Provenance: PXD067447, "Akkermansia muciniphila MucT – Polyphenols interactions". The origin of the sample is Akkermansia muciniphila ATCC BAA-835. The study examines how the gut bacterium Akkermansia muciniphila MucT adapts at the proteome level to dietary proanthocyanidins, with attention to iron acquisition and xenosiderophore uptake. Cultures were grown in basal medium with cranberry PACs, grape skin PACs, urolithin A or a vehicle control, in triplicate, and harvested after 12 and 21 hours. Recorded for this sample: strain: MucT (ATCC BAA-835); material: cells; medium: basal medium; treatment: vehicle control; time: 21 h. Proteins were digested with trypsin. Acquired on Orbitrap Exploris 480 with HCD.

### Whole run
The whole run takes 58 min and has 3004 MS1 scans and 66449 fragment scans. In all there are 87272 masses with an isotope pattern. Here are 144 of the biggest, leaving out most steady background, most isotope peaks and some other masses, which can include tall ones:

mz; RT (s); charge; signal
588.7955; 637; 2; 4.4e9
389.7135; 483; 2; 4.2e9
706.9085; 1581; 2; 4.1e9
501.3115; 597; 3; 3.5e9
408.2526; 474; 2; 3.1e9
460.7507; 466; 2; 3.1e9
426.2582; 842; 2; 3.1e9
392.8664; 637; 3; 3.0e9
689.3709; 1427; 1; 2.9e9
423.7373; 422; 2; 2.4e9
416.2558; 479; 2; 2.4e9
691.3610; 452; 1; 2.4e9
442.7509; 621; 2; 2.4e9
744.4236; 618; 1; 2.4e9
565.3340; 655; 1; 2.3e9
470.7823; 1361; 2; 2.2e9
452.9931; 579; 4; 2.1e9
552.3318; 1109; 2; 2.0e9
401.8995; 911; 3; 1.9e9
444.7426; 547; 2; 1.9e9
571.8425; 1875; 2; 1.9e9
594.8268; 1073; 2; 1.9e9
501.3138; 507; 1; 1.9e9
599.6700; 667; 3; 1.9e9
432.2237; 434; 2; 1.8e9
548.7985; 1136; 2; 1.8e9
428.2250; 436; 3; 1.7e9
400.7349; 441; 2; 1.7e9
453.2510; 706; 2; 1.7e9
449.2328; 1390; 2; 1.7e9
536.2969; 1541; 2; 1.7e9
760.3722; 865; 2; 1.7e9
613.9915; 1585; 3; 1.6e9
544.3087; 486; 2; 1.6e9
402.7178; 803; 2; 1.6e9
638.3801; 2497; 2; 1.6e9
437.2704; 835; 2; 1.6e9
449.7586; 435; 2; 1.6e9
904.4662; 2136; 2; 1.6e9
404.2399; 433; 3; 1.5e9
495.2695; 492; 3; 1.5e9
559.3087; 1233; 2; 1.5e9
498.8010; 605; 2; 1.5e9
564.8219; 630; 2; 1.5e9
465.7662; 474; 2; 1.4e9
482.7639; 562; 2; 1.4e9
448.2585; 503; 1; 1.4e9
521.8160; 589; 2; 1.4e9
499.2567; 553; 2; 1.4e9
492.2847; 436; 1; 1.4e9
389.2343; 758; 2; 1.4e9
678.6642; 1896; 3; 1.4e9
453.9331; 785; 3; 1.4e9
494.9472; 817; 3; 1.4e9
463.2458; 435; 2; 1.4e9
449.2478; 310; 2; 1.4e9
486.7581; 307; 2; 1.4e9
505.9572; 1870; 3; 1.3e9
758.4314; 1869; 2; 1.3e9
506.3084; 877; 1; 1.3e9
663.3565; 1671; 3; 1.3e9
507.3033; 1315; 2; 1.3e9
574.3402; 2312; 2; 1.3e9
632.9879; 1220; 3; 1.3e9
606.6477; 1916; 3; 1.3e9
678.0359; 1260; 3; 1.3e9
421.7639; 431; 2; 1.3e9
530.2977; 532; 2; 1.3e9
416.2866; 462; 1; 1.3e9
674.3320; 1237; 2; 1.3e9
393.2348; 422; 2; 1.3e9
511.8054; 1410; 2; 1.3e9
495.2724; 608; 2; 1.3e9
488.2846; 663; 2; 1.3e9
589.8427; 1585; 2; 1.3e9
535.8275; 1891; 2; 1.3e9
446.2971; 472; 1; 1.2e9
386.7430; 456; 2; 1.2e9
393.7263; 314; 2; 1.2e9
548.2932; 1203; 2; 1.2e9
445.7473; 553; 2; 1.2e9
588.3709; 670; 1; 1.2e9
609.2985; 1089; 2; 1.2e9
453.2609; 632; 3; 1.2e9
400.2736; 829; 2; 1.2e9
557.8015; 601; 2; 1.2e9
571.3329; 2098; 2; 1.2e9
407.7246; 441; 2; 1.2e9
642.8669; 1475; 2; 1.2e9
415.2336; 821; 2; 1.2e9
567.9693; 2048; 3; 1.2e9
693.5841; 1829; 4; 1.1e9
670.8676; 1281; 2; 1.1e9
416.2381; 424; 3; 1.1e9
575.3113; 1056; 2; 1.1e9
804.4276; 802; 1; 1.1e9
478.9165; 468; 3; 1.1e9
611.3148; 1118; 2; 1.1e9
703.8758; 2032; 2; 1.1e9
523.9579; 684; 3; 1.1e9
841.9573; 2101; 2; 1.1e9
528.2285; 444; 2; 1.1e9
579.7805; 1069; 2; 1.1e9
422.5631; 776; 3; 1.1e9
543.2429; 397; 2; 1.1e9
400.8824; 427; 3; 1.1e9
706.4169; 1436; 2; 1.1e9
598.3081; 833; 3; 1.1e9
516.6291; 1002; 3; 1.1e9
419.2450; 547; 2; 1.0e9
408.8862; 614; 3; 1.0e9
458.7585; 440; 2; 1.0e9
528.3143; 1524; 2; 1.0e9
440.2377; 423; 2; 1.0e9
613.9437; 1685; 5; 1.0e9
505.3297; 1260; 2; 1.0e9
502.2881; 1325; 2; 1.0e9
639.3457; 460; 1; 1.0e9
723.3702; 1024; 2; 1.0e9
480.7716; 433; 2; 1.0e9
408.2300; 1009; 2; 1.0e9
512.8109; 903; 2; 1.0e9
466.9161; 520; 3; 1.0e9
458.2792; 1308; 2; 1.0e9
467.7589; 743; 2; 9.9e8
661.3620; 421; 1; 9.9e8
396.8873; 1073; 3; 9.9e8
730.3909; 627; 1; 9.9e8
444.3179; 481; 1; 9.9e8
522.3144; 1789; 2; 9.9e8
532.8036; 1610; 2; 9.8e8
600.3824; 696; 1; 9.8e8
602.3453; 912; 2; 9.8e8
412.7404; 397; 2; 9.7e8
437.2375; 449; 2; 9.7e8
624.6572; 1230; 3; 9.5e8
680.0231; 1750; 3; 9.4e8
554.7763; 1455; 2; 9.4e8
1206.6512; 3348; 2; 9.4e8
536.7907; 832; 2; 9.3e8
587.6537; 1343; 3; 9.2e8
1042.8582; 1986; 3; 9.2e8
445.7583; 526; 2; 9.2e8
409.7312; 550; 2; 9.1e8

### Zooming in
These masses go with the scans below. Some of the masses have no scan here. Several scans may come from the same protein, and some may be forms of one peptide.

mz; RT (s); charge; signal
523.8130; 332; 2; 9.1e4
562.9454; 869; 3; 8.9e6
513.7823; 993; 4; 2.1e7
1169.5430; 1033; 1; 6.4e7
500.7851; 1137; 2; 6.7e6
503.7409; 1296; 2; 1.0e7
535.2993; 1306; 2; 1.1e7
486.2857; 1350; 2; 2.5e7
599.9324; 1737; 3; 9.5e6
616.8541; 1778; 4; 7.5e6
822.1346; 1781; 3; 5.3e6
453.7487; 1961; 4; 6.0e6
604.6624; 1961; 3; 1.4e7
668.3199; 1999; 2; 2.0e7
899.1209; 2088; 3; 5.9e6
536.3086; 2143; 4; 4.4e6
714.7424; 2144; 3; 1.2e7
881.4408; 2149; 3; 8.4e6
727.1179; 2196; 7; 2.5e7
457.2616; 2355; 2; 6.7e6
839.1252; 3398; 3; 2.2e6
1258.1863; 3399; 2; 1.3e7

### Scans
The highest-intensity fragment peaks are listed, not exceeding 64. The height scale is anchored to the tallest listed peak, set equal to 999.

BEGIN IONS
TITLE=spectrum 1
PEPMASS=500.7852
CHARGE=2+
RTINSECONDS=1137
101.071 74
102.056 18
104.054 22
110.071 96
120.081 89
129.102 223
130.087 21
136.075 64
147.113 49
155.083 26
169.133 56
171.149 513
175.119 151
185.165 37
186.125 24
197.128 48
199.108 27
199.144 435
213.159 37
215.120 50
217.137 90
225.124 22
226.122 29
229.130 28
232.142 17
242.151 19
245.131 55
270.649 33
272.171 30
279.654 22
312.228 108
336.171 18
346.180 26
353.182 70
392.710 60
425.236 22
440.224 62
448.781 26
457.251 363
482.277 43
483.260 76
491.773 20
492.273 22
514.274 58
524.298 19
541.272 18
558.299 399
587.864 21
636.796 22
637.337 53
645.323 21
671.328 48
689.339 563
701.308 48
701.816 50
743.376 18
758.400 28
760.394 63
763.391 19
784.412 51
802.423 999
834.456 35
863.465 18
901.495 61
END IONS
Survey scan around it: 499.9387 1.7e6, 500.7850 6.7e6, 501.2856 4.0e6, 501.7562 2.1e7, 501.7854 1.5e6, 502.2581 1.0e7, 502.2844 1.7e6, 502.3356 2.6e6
Suggested sequence: VVLMTPQGR [almost certain]
What each peak is: 175.12 = y1+, 232.14 = y2+, 457.25 = y4+, 229.13 = y4++, 558.30 = y5+, 279.65 = y5++, 689.34 = y6+, 802.42 = y7+, 901.50 = y8+, 199.14 = b2+, 312.23 = b3+, 440.22 = y4-NH3+, 541.27 = y5-NH3+, 270.65 = y5-H2O++, 671.33 = y6-H2O+, 336.17 = y6-H2O++, 784.41 = y7-H2O+, 392.71 = y7-H2O++, 171.15 = a2+, 492.27 = p-NH3++, 185.17 = internal VL-CO, 199.11 = internal TP, 213.16 = internal VL, 217.14 = internal LM-CO, 245.13 = internal LM, 346.18 = internal LMT, 101.07 = imm Q, 104.05 = imm M

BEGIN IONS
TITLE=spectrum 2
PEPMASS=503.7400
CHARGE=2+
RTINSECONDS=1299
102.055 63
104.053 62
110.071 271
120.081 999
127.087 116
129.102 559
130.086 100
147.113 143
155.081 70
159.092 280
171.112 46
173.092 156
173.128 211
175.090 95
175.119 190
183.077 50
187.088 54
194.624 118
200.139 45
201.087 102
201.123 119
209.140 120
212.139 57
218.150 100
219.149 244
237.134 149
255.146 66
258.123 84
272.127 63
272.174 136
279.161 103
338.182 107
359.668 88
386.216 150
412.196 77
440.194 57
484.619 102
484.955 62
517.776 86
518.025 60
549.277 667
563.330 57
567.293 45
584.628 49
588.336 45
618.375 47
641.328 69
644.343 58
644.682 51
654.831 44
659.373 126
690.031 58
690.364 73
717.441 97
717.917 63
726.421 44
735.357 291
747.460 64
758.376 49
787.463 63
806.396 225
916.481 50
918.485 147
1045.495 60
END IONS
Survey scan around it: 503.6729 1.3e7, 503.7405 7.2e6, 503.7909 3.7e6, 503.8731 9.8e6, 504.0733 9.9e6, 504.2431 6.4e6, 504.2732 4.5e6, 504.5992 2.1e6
Suggested sequence: EAAWYNPR [almost certain]
What each peak is: 175.12 = y1+, 272.17 = y2+, 386.22 = y3+, 549.28 = y4+, 735.36 = y5+, 806.40 = y6+, 201.09 = b2+, 272.13 = b3+, 255.15 = y2-NH3+, 359.67 = y5-NH3++, 183.08 = b2-H2O+, 440.19 = b4-H2O+, 102.06 = a1+, 173.09 = a2+, 159.09 = imm W

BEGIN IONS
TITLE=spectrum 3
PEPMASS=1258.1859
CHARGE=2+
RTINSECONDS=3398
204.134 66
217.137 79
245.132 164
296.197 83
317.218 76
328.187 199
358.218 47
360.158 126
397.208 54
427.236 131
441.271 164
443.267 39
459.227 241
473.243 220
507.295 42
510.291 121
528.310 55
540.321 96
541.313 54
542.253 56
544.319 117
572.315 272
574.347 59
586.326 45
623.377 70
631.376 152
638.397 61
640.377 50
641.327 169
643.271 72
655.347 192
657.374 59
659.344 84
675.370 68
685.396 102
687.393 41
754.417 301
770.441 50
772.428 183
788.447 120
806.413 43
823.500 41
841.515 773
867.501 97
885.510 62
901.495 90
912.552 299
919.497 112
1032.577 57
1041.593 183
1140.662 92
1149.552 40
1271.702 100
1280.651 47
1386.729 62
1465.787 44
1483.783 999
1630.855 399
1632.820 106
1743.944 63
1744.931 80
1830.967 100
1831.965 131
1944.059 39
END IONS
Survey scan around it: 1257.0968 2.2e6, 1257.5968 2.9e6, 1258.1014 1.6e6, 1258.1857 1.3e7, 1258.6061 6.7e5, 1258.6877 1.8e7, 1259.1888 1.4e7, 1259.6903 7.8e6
Suggested sequence: LMIDVLSLFPDMVEAPLGGSILGK [almost certain]
What each peak is: 204.13 = y2+, 317.22 = y3+, 631.38 = y7+, 841.52 = y9+, 912.55 = y10+, 1041.59 = y11+, 1140.66 = y12+, 1271.70 = y13+, 1386.73 = y14+, 1483.78 = y15+, 1630.86 = y16+, 1743.94 = y17+, 1830.97 = y18+, 1944.06 = y19+, 245.13 = b2+, 358.22 = b3+, 473.24 = b4+, 572.32 = b5+, 685.40 = b6+, 772.43 = b7+, 885.51 = b8+, 1032.58 = b9+, 823.50 = y9-H2O+, 754.42 = b7-H2O+, 867.50 = b8-H2O+, 217.14 = a2+, 544.32 = a5+, 328.19 = internal IDV, 360.16 = internal MID, 397.21 = internal VEAP, 441.27 = internal IDVL, 459.23 = internal MIDV, 643.27 = internal PDMVEA, 1831.97 = y18+ isotope

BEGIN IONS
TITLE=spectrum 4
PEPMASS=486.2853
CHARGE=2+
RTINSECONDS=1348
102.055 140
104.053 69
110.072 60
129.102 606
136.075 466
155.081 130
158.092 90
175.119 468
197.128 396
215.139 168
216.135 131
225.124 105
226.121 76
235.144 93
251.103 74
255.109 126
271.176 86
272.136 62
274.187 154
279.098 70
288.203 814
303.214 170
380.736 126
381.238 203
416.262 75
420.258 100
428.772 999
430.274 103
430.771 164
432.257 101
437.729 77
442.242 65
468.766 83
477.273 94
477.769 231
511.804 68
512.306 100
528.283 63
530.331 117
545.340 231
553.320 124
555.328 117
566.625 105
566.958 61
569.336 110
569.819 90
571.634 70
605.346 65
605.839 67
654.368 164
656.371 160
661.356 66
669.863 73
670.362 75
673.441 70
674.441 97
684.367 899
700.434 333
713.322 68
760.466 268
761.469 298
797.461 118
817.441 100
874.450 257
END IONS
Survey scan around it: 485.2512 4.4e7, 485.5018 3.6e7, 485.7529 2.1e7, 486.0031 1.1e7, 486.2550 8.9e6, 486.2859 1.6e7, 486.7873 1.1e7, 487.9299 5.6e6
Suggested sequence: DRGLLEIR [almost certain]
What each peak is: 175.12 = y1+, 288.20 = y2+, 530.33 = y4+, 700.43 = y6+, 428.77 = y7++, 272.14 = b2+, 442.24 = b4+, 555.33 = b5+, 684.37 = b6+, 797.46 = b7+, 158.09 = y1-NH3+, 271.18 = y2-NH3+, 420.26 = y7-NH3++, 255.11 = b2-NH3+, 656.37 = a6+, 477.77 = p-NH3++, 102.06 = imm E
Probably co-isolated: ELDDKEADYVSKLEKR, charge 4, m/z 485.25; its peaks: 303.21 = y2+, 432.26 = y3+, 545.34 = y4+, 673.44 = y5+, 760.47 = y6+

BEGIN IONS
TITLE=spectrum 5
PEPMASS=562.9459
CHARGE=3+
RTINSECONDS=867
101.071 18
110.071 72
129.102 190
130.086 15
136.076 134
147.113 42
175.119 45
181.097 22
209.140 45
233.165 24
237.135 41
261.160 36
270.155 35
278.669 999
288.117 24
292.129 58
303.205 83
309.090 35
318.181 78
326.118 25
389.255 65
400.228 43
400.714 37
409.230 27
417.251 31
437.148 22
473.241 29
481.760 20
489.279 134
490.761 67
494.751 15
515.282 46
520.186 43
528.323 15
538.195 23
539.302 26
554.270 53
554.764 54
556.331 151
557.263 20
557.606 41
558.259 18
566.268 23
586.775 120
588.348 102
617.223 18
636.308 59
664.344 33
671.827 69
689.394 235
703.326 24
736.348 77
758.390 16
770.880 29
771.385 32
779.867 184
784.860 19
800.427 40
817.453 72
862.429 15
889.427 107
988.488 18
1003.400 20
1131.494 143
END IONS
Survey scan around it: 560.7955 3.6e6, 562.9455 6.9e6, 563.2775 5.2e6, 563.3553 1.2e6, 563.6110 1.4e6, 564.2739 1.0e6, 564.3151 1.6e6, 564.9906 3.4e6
Suggested sequence: KSEAVGWEEDPRAGR [almost certain]
What each peak is: 175.12 = y1+, 556.33 = y5+, 278.67 = y5++, 558.26 = y9++, 586.78 = y10++, 636.31 = y11++, 671.83 = y12++, 736.35 = y13++, 779.87 = y14++, 515.28 = b5+, 758.39 = b7+, 1131.49 = b10+, 539.30 = y5-NH3+, 270.16 = y5-NH3++, 288.12 = internal SEA

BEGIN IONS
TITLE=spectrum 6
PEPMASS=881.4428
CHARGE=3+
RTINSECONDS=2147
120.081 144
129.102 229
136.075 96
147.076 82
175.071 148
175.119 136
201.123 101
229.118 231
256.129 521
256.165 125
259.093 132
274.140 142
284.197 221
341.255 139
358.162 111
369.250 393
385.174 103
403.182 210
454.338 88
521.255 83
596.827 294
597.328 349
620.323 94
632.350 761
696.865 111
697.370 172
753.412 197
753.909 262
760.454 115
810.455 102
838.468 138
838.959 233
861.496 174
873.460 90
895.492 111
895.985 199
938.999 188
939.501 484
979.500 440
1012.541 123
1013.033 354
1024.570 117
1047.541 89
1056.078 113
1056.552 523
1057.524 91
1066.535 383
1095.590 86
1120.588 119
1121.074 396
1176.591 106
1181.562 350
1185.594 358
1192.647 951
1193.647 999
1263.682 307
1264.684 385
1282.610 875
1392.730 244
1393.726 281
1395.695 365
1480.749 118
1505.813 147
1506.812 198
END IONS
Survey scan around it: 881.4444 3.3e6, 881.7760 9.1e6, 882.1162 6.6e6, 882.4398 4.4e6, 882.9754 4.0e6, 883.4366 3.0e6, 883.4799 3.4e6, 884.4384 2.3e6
Suggested sequence: SSVEESFSNGLLEAPAYTKPNVFR [almost certain]
What each peak is: 175.12 = y1+, 632.35 = y5+, 760.45 = y6+, 861.50 = y7+, 1024.57 = y8+, 1095.59 = y9+, 1192.65 = y10+, 596.83 = y10++, 1263.68 = y11+, 1392.73 = y12+, 696.87 = y12++, 1505.81 = y13+, 753.41 = y13++, 838.47 = y15++, 895.49 = y16++, 939.00 = y17++, 1012.54 = y18++, 1120.59 = y20++, 175.07 = b2+, 274.14 = b3+, 403.18 = b4+, 1047.54 = y19-NH3++, 1176.59 = y21-NH3++, 256.13 = b3-H2O+, 385.17 = b4-H2O+, 147.08 = a2+, 284.20 = internal GLL, 358.16 = internal VEE, 120.08 = imm F, 136.08 = imm Y, 597.33 = y10++ isotope, 697.37 = y12++ isotope, 753.91 = y13++ isotope, 1193.65 = y10+ isotope, 1264.68 = y11+ isotope, 1393.73 = y12+ isotope, 1506.81 = y13+ isotope

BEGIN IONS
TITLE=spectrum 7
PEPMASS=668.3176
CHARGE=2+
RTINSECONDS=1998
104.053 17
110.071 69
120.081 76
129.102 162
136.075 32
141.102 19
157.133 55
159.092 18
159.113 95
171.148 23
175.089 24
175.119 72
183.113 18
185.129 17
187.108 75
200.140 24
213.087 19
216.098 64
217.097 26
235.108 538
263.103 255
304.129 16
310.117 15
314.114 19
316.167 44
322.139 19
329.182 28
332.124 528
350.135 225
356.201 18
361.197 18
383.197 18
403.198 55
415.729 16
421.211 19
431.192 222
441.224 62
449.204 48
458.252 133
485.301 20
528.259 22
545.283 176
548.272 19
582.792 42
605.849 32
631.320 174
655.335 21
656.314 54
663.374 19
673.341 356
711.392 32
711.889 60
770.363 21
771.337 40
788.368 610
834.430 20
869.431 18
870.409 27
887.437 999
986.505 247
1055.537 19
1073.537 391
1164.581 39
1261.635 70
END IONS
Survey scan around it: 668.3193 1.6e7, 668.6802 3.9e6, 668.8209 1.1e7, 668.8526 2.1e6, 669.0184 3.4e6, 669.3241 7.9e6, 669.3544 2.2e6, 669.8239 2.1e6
Suggested sequence: DFSVVDQSPWR [almost certain]
What each peak is: 175.12 = y1+, 361.20 = y2+, 458.25 = y3+, 545.28 = y4+, 673.34 = y5+, 788.37 = y6+, 887.44 = y7+, 986.51 = y8+, 1073.54 = y9+, 263.10 = b2+, 350.14 = b3+, 449.20 = b4+, 548.27 = b5+, 441.22 = y3-NH3+, 528.26 = y4-NH3+, 655.34 = y5-H2O+, 656.31 = y5-NH3+, 770.36 = y6-H2O+, 771.34 = y6-NH3+, 869.43 = y7-H2O+, 870.41 = y7-NH3+, 332.12 = b3-H2O+, 431.19 = b4-H2O+, 235.11 = a2+, 322.14 = a3+, 421.21 = a4+, 159.11 = internal SV-CO, 187.11 = internal SV, 216.10 = internal QS, 120.08 = imm F, 159.09 = imm W

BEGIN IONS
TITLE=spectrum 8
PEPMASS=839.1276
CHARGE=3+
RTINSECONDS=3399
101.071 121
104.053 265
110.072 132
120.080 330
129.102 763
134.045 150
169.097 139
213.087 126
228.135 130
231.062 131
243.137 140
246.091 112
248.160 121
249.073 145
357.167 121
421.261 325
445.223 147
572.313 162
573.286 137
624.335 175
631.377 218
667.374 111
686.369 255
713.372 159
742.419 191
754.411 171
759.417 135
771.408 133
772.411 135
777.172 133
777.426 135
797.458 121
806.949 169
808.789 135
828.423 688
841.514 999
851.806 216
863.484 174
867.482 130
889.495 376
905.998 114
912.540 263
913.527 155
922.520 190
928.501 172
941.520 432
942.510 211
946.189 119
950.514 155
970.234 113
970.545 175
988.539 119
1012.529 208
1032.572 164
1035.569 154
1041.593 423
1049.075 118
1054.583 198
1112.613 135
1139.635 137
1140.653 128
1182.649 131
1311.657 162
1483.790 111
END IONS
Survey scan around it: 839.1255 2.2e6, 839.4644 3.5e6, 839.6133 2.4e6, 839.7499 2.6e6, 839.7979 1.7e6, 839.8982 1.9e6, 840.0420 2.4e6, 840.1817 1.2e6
Same neutral mass as scan 3, in a different charge state and at about the same time. Recurring here: scan 3's b5+, b9+, y7+, y9+, y10+, y11+, y12+ and y15+.
Suggested sequence: LMIDVLSLFPDMVEAPLGGSILGK [highly likely]
What each peak is: 631.38 = y7+, 841.51 = y9+, 421.26 = y9++, 912.54 = y10+, 1041.59 = y11+, 1140.65 = y12+, 1483.79 = y15+, 572.31 = b5+, 1032.57 = b9+, 129.10 = y1-H2O+, 667.37 = b6-H2O+, 754.41 = b7-H2O+, 228.14 = internal LGG, 104.05 = imm M, 120.08 = imm F

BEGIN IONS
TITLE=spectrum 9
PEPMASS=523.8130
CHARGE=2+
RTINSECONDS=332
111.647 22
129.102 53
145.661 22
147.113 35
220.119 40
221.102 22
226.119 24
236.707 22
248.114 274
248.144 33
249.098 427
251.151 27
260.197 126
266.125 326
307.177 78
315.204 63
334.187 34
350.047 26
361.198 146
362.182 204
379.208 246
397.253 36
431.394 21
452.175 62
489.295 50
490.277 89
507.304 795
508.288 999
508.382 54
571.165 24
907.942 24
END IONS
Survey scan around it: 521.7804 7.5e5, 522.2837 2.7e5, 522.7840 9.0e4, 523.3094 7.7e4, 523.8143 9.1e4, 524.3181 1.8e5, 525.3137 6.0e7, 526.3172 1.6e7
Suggested sequence: KSEKEKGLK [less likely]
What each peak is: 147.11 = y1+, 260.20 = y2+, 129.10 = y1-H2O+

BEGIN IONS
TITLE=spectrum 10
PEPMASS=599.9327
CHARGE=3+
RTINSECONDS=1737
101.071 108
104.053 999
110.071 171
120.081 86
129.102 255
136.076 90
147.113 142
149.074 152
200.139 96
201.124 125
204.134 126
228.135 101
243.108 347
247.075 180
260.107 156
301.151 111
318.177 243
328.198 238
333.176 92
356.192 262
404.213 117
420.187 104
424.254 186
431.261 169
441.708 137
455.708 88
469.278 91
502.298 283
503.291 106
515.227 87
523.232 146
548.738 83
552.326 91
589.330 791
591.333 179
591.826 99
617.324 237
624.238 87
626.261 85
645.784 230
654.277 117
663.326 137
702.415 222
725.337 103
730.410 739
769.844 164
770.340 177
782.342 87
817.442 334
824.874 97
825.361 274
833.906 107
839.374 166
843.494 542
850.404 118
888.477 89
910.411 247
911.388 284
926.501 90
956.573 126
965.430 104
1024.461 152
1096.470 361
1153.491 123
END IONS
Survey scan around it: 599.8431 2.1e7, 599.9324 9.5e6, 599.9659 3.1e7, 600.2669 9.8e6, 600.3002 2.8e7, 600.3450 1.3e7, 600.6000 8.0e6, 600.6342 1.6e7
Suggested sequence: unidentified
Some peaks fit a peptide that may have been co-isolated: MDIIHDNAADLSALNGK, charge 3, m/z 599.97; its peaks: 147.11 = y1+, 204.13 = y2+, 247.08 = b2+, 318.18 = y3+, 431.26 = y4+, 502.30 = y5+, 589.33 = y6+, 702.42 = y7+, 817.44 = y8+, 839.37 = b7+, 888.48 = y9+, 910.41 = b8+, 1096.47 = b10+

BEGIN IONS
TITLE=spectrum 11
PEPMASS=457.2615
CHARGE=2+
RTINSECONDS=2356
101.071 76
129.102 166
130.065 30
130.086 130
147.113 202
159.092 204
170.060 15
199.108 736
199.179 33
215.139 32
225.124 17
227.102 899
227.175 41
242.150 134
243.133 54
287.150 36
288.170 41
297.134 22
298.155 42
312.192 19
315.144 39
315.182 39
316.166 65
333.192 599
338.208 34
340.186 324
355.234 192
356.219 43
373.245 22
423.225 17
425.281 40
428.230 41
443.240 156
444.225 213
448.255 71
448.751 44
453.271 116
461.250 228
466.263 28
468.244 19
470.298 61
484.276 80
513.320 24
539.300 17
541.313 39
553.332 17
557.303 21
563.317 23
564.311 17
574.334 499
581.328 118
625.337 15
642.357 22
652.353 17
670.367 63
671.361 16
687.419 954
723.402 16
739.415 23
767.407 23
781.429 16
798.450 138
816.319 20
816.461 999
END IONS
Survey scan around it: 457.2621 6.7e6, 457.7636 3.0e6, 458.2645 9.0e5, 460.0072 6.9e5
Suggested sequence: LEIPQASR [highly likely]
What each peak is: 333.19 = y3+, 461.25 = y4+, 243.13 = b2+, 356.22 = b3+, 453.27 = b4+, 581.33 = b5+, 315.18 = y3-H2O+, 316.17 = y3-NH3+, 443.24 = y4-H2O+, 444.23 = y4-NH3+, 225.12 = b2-H2O+, 338.21 = b3-H2O+, 563.32 = b5-H2O+, 564.31 = b5-NH3+, 215.14 = a2+, 553.33 = a5+, 448.26 = p-H2O++, 448.75 = p-NH3++, 340.19 = internal EIP, 468.24 = internal EIPQ, 101.07 = imm Q

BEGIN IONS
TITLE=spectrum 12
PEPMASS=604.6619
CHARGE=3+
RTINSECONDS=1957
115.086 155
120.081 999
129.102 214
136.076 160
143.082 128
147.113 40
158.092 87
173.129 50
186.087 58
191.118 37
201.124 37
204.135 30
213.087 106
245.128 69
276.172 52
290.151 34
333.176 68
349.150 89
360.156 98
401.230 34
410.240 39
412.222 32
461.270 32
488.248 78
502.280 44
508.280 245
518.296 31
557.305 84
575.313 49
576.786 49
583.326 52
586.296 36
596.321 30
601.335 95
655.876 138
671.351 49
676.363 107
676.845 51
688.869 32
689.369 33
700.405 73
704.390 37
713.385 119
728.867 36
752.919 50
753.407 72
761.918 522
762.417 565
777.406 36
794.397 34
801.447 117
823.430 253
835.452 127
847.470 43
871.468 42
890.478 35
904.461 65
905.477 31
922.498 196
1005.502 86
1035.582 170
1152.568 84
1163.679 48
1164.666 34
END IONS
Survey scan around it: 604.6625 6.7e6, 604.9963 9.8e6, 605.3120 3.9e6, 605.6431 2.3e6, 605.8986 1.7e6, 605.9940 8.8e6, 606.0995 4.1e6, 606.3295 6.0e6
Suggested sequence: AAFPDFKLVFTNKGEK [almost certain]
What each peak is: 147.11 = y1+, 333.18 = y3+, 461.27 = y4+, 575.31 = y5+, 676.36 = y6+, 823.43 = y7+, 412.22 = y7++, 922.50 = y8+, 1035.58 = y9+, 518.30 = y9++, 1163.68 = y10+, 655.88 = y11++, 713.39 = y12++, 761.92 = y13++, 508.28 = y13+++, 835.45 = y14++, 143.08 = b2+, 290.15 = b3+, 890.48 = b8+, 129.10 = y1-H2O+, 557.31 = y5-H2O+, 905.48 = y8-NH3+, 704.39 = y12-H2O++, 753.41 = y13-NH3++, 115.09 = a2+, 213.09 = internal PD, 245.13 = internal FP, 276.17 = internal FK, 360.16 = internal FPD, 488.25 = internal PDFK, 601.34 = internal PDFKL, 700.41 = internal PDFKLV, 120.08 = imm F, 762.42 = y13++ isotope
Probably co-isolated: NAYISIFTCPSVAKDGK, charge 3, m/z 605.31; its peaks: 186.09 = b2+, 204.14 = y2+, 349.15 = b3+, 801.45 = y8+, 904.46 = y9+, 1005.50 = y10+, 1152.57 = y11+

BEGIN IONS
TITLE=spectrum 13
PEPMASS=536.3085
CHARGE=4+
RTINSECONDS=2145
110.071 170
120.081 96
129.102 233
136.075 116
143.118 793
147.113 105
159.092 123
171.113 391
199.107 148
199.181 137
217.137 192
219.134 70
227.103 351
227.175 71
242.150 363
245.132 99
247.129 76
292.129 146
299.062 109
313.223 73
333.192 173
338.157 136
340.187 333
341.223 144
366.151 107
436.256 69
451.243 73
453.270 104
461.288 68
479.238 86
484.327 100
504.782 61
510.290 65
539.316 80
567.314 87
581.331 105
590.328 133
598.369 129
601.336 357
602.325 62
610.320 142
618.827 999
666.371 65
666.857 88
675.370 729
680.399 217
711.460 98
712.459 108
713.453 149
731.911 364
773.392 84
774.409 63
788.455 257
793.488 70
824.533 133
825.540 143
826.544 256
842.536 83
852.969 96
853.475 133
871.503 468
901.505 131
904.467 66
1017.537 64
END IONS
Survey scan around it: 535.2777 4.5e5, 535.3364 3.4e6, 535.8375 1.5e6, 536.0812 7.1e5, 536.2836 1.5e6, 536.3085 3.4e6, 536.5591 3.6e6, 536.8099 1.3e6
Suggested sequence: GLAVPEILLGGNHPAIEKWK [almost certain]
What each peak is: 147.11 = y1+, 333.19 = y2+, 461.29 = y3+, 590.33 = y4+, 871.50 = y7+, 436.26 = y7++, 504.78 = y8++, 618.83 = y11++, 675.37 = y12++, 731.91 = y13++, 788.46 = y14++, 852.97 = y15++, 901.51 = y16++, 601.34 = y16+++, 171.11 = b2+, 242.15 = b3+, 567.31 = b6+, 680.40 = b7+, 793.49 = b8+, 129.10 = y1-H2O+, 610.32 = y11-NH3++, 666.37 = y12-H2O++, 666.86 = y12-NH3++, 143.12 = a2+, 539.32 = a6+, 199.11 = internal PE-CO, 199.18 = internal IL-CO, 227.10 = internal PE, 227.18 = internal IL, 340.19 = internal PEI, 366.15 = internal GGNH, 453.27 = internal PEIL, 110.07 = imm H, 159.09 = imm W, 853.48 = y15++ isotope

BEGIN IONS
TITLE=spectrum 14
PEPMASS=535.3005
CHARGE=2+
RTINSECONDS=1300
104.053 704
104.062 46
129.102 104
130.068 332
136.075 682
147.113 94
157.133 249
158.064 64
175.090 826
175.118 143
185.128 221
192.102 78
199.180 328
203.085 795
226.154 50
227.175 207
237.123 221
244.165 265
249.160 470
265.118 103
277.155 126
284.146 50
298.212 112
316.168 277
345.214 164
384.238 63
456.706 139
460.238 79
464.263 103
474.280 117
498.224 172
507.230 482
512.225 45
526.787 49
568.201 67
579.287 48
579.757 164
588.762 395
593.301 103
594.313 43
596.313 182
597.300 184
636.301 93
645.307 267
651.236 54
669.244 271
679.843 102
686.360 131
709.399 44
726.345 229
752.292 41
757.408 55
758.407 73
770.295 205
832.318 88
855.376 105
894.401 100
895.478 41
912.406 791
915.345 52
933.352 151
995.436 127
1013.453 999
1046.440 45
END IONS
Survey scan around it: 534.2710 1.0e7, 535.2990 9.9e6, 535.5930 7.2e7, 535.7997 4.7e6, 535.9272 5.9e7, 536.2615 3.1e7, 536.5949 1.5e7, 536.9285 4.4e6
Suggested sequence: LNRPDLWR [highly likely]
What each peak is: 175.12 = y1+, 474.28 = y3+, 686.36 = y5+, 384.24 = b3+, 596.31 = b5+, 709.40 = b6+, 895.48 = b7+, 464.26 = b4-NH3+, 579.29 = b5-NH3+, 526.79 = p-NH3++
Probably co-isolated: MAILYTGEEHDTPK, charge 3, m/z 535.59; its peaks: 147.11 = y1+, 203.09 = b2+, 244.17 = y2+, 316.17 = b3+, 345.21 = y3+, 460.24 = y4+, 597.30 = y5+, 855.38 = y7+, 912.41 = y8+, 1013.45 = y9+

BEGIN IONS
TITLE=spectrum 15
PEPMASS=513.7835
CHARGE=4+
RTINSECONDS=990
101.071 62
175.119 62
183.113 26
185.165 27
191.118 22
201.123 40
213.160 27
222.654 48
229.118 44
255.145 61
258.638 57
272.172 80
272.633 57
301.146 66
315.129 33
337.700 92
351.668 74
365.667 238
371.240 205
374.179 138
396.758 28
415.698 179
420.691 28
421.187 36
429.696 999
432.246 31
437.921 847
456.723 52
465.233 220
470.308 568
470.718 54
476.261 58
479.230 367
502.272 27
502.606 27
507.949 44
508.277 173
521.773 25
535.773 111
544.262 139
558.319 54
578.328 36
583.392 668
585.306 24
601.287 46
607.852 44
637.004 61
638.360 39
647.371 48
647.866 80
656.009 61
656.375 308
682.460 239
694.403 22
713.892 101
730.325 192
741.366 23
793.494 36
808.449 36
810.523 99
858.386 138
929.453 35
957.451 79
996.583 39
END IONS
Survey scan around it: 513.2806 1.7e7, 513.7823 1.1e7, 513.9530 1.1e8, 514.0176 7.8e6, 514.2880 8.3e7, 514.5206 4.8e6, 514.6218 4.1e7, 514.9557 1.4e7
Suggested sequence: DAANRKKELEEQGLVVPR [more likely than not]
What each peak is: 175.12 = y1+, 272.17 = y2+, 371.24 = y3+, 470.31 = y4+, 583.39 = y5+, 255.15 = y2-NH3+, 315.13 = internal EQG, 101.07 = imm Q

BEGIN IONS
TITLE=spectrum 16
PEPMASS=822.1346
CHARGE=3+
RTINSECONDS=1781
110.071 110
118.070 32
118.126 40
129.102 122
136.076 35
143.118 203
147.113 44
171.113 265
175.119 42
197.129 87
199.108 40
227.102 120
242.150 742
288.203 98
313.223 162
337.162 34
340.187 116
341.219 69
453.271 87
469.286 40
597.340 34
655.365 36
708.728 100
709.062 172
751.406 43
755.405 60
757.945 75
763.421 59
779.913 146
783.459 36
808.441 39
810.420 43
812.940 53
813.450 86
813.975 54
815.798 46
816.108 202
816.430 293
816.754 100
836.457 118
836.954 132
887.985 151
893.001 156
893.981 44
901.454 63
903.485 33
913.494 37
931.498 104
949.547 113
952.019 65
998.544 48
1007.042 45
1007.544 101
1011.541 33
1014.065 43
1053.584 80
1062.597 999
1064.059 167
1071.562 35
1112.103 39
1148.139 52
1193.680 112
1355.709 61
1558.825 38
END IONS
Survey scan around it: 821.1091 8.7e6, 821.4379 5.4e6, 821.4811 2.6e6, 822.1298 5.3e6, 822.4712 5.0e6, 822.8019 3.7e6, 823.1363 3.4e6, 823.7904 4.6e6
Against scan 13, the neutral mass is about 322.18 Da heavier. The peaks in common include that scan's b2+, b3+ and y1+. Shifted by that mass, divided by the ion's charge: scan 13's y2+ to 655.37 (y5+ here), y3+ to 783.46 (y6+ here), y7+ to 1193.68 (y10+ here), y7++ to 597.34 (y10++ here), y11++ to 779.91 (y14++ here).
Suggested sequence: GLAVPEILLGGNHPAIEKWKHGK [almost certain]
What each peak is: 147.11 = y1+, 469.29 = y4+, 655.37 = y5+, 783.46 = y6+, 1193.68 = y10+, 597.34 = y10++, 751.41 = y13++, 1558.83 = y14+, 779.91 = y14++, 836.46 = y15++, 893.00 = y16++, 949.55 = y17++, 1014.07 = y18++, 171.11 = b2+, 242.15 = b3+, 341.22 = b4+, 998.54 = b19++, 1062.60 = b20++, 129.10 = y1-H2O+, 1053.58 = b20-H2O++, 143.12 = a2+, 313.22 = a4+, 197.13 = internal VP, 199.11 = internal PE-CO, 227.10 = internal PE, 340.19 = internal PEI, 453.27 = internal PEIL, 110.07 = imm H, 836.95 = y15++ isotope

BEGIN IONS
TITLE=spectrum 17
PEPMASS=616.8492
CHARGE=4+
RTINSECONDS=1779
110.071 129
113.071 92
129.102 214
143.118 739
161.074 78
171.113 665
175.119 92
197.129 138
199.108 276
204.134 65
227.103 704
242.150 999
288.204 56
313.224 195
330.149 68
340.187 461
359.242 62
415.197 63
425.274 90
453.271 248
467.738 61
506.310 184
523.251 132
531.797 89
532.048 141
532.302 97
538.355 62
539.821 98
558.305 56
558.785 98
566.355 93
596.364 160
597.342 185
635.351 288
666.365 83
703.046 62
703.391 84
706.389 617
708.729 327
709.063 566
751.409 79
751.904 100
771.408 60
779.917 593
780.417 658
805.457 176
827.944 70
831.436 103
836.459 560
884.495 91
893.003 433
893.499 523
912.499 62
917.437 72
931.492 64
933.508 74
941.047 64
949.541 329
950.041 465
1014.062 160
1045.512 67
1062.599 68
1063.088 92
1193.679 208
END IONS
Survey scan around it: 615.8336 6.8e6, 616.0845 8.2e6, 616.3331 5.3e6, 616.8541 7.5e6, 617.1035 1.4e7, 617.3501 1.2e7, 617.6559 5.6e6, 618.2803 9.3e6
Same neutral mass as scan 16, in a different charge state and at about the same time. Recurring here: that scan's y10+, y10++, y13++, y14++, y15++, y16++, y17++ and y18++.
Suggested sequence: GLAVPEILLGGNHPAIEKWKHGK [almost certain]
What each peak is: 204.13 = y2+, 912.50 = y7+, 1193.68 = y10+, 597.34 = y10++, 751.41 = y13++, 779.92 = y14++, 836.46 = y15++, 893.00 = y16++, 949.54 = y17++, 1014.06 = y18++, 171.11 = b2+, 242.15 = b3+, 1062.60 = b20++, 708.73 = b20+++, 129.10 = y1-H2O+, 771.41 = y14-NH3++, 827.94 = y15-NH3++, 884.50 = y16-NH3++, 143.12 = a2+, 197.13 = internal VP, 199.11 = internal PE-CO, 227.10 = internal PE, 340.19 = internal PEI, 453.27 = internal PEIL, 566.36 = internal PEILL, 110.07 = imm H, 709.06 = b20+++ isotope, 751.90 = y13++ isotope, 780.42 = y14++ isotope, 893.50 = y16++ isotope, 950.04 = y17++ isotope
Probably co-isolated: GMKEKDVEQVAEFIAR, charge 3, m/z 617.32; its peaks: 175.12 = y1+, 359.24 = y3+, 506.31 = y4+, 635.35 = y5+, 706.39 = y6+, 805.46 = y7+, 917.44 = b8+, 933.51 = y8+

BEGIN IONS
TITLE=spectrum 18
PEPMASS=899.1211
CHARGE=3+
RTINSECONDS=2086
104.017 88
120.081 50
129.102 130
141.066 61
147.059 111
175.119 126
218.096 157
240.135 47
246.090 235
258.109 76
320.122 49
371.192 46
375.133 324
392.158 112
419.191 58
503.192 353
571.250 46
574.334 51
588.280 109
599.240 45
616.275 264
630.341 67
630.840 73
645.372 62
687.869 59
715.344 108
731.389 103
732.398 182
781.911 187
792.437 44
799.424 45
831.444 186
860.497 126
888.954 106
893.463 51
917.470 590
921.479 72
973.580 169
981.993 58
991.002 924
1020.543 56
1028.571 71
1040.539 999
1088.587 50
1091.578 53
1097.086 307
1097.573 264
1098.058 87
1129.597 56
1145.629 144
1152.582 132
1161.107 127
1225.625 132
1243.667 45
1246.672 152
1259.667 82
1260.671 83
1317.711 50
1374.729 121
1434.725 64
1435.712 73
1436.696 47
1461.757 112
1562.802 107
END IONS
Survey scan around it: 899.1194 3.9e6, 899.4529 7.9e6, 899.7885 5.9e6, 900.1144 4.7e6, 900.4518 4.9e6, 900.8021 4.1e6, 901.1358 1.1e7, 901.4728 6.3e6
Suggested sequence: no reliable match

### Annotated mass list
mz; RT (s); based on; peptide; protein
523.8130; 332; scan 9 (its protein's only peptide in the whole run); KSEKEKGLK (only a guess); Lipoprotein (A0A6N2SWA3), if the peptide is right (rests on one peptide)
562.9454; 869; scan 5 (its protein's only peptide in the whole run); KSEAVGWEEDPRAGR; UPF0235 protein Amuc_1458 (B2UL07) (rests on one peptide)
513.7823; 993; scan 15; DAANRKKELEEQGLVVPR (uncertain); Uncharacterized protein (A0A2N8HGL4), if the peptide is right
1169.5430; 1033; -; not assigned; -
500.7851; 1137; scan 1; VVLMTPQGR; trmD
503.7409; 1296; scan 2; EAAWYNPR; DUF5103 domain-containing protein (B2ULD9)
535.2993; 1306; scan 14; LNRPDLWR; trmD
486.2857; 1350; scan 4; DRGLLEIR; trmD
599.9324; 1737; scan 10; not assigned; -
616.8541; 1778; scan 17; GLAVPEILLGGNHPAIEKWKHGK; trmD
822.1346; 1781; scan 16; GLAVPEILLGGNHPAIEKWKHGK; trmD
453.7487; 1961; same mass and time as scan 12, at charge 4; AAFPDFKLVFTNKGEK; DUF5103 domain-containing protein (B2ULD9)
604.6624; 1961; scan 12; AAFPDFKLVFTNKGEK; DUF5103 domain-containing protein (B2ULD9)
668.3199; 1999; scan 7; DFSVVDQSPWR; DUF5103 domain-containing protein (B2ULD9)
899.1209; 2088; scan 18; not assigned; -
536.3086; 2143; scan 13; GLAVPEILLGGNHPAIEKWK; trmD
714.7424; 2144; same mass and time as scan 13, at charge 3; GLAVPEILLGGNHPAIEKWK; trmD
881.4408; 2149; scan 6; SSVEESFSNGLLEAPAYTKPNVFR; trmD
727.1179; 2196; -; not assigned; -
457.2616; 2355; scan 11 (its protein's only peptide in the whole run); LEIPQASR; Uncharacterized protein (A0AAP8NKG1) (rests on one peptide)
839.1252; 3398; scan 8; LMIDVLSLFPDMVEAPLGGSILGK; trmD
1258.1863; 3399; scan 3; LMIDVLSLFPDMVEAPLGGSILGK; trmD

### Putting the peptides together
- Scans 1, 3, 4, 6, 8, 13, 14, 16 and 17: 7 peptides of tRNA (guanine-N(1)-)-methyltransferase (trmD, B2UMD8). These scans cover residues 5-28, 31-38, 85-93, 167-213 and 220-227 of its 239 residues.
- Scans 2, 7 and 12: 3 peptides of DUF5103 domain-containing protein (Amuc_0083, B2ULD9). These scans cover residues 44-59, 92-99 and 169-179 of its 179 residues.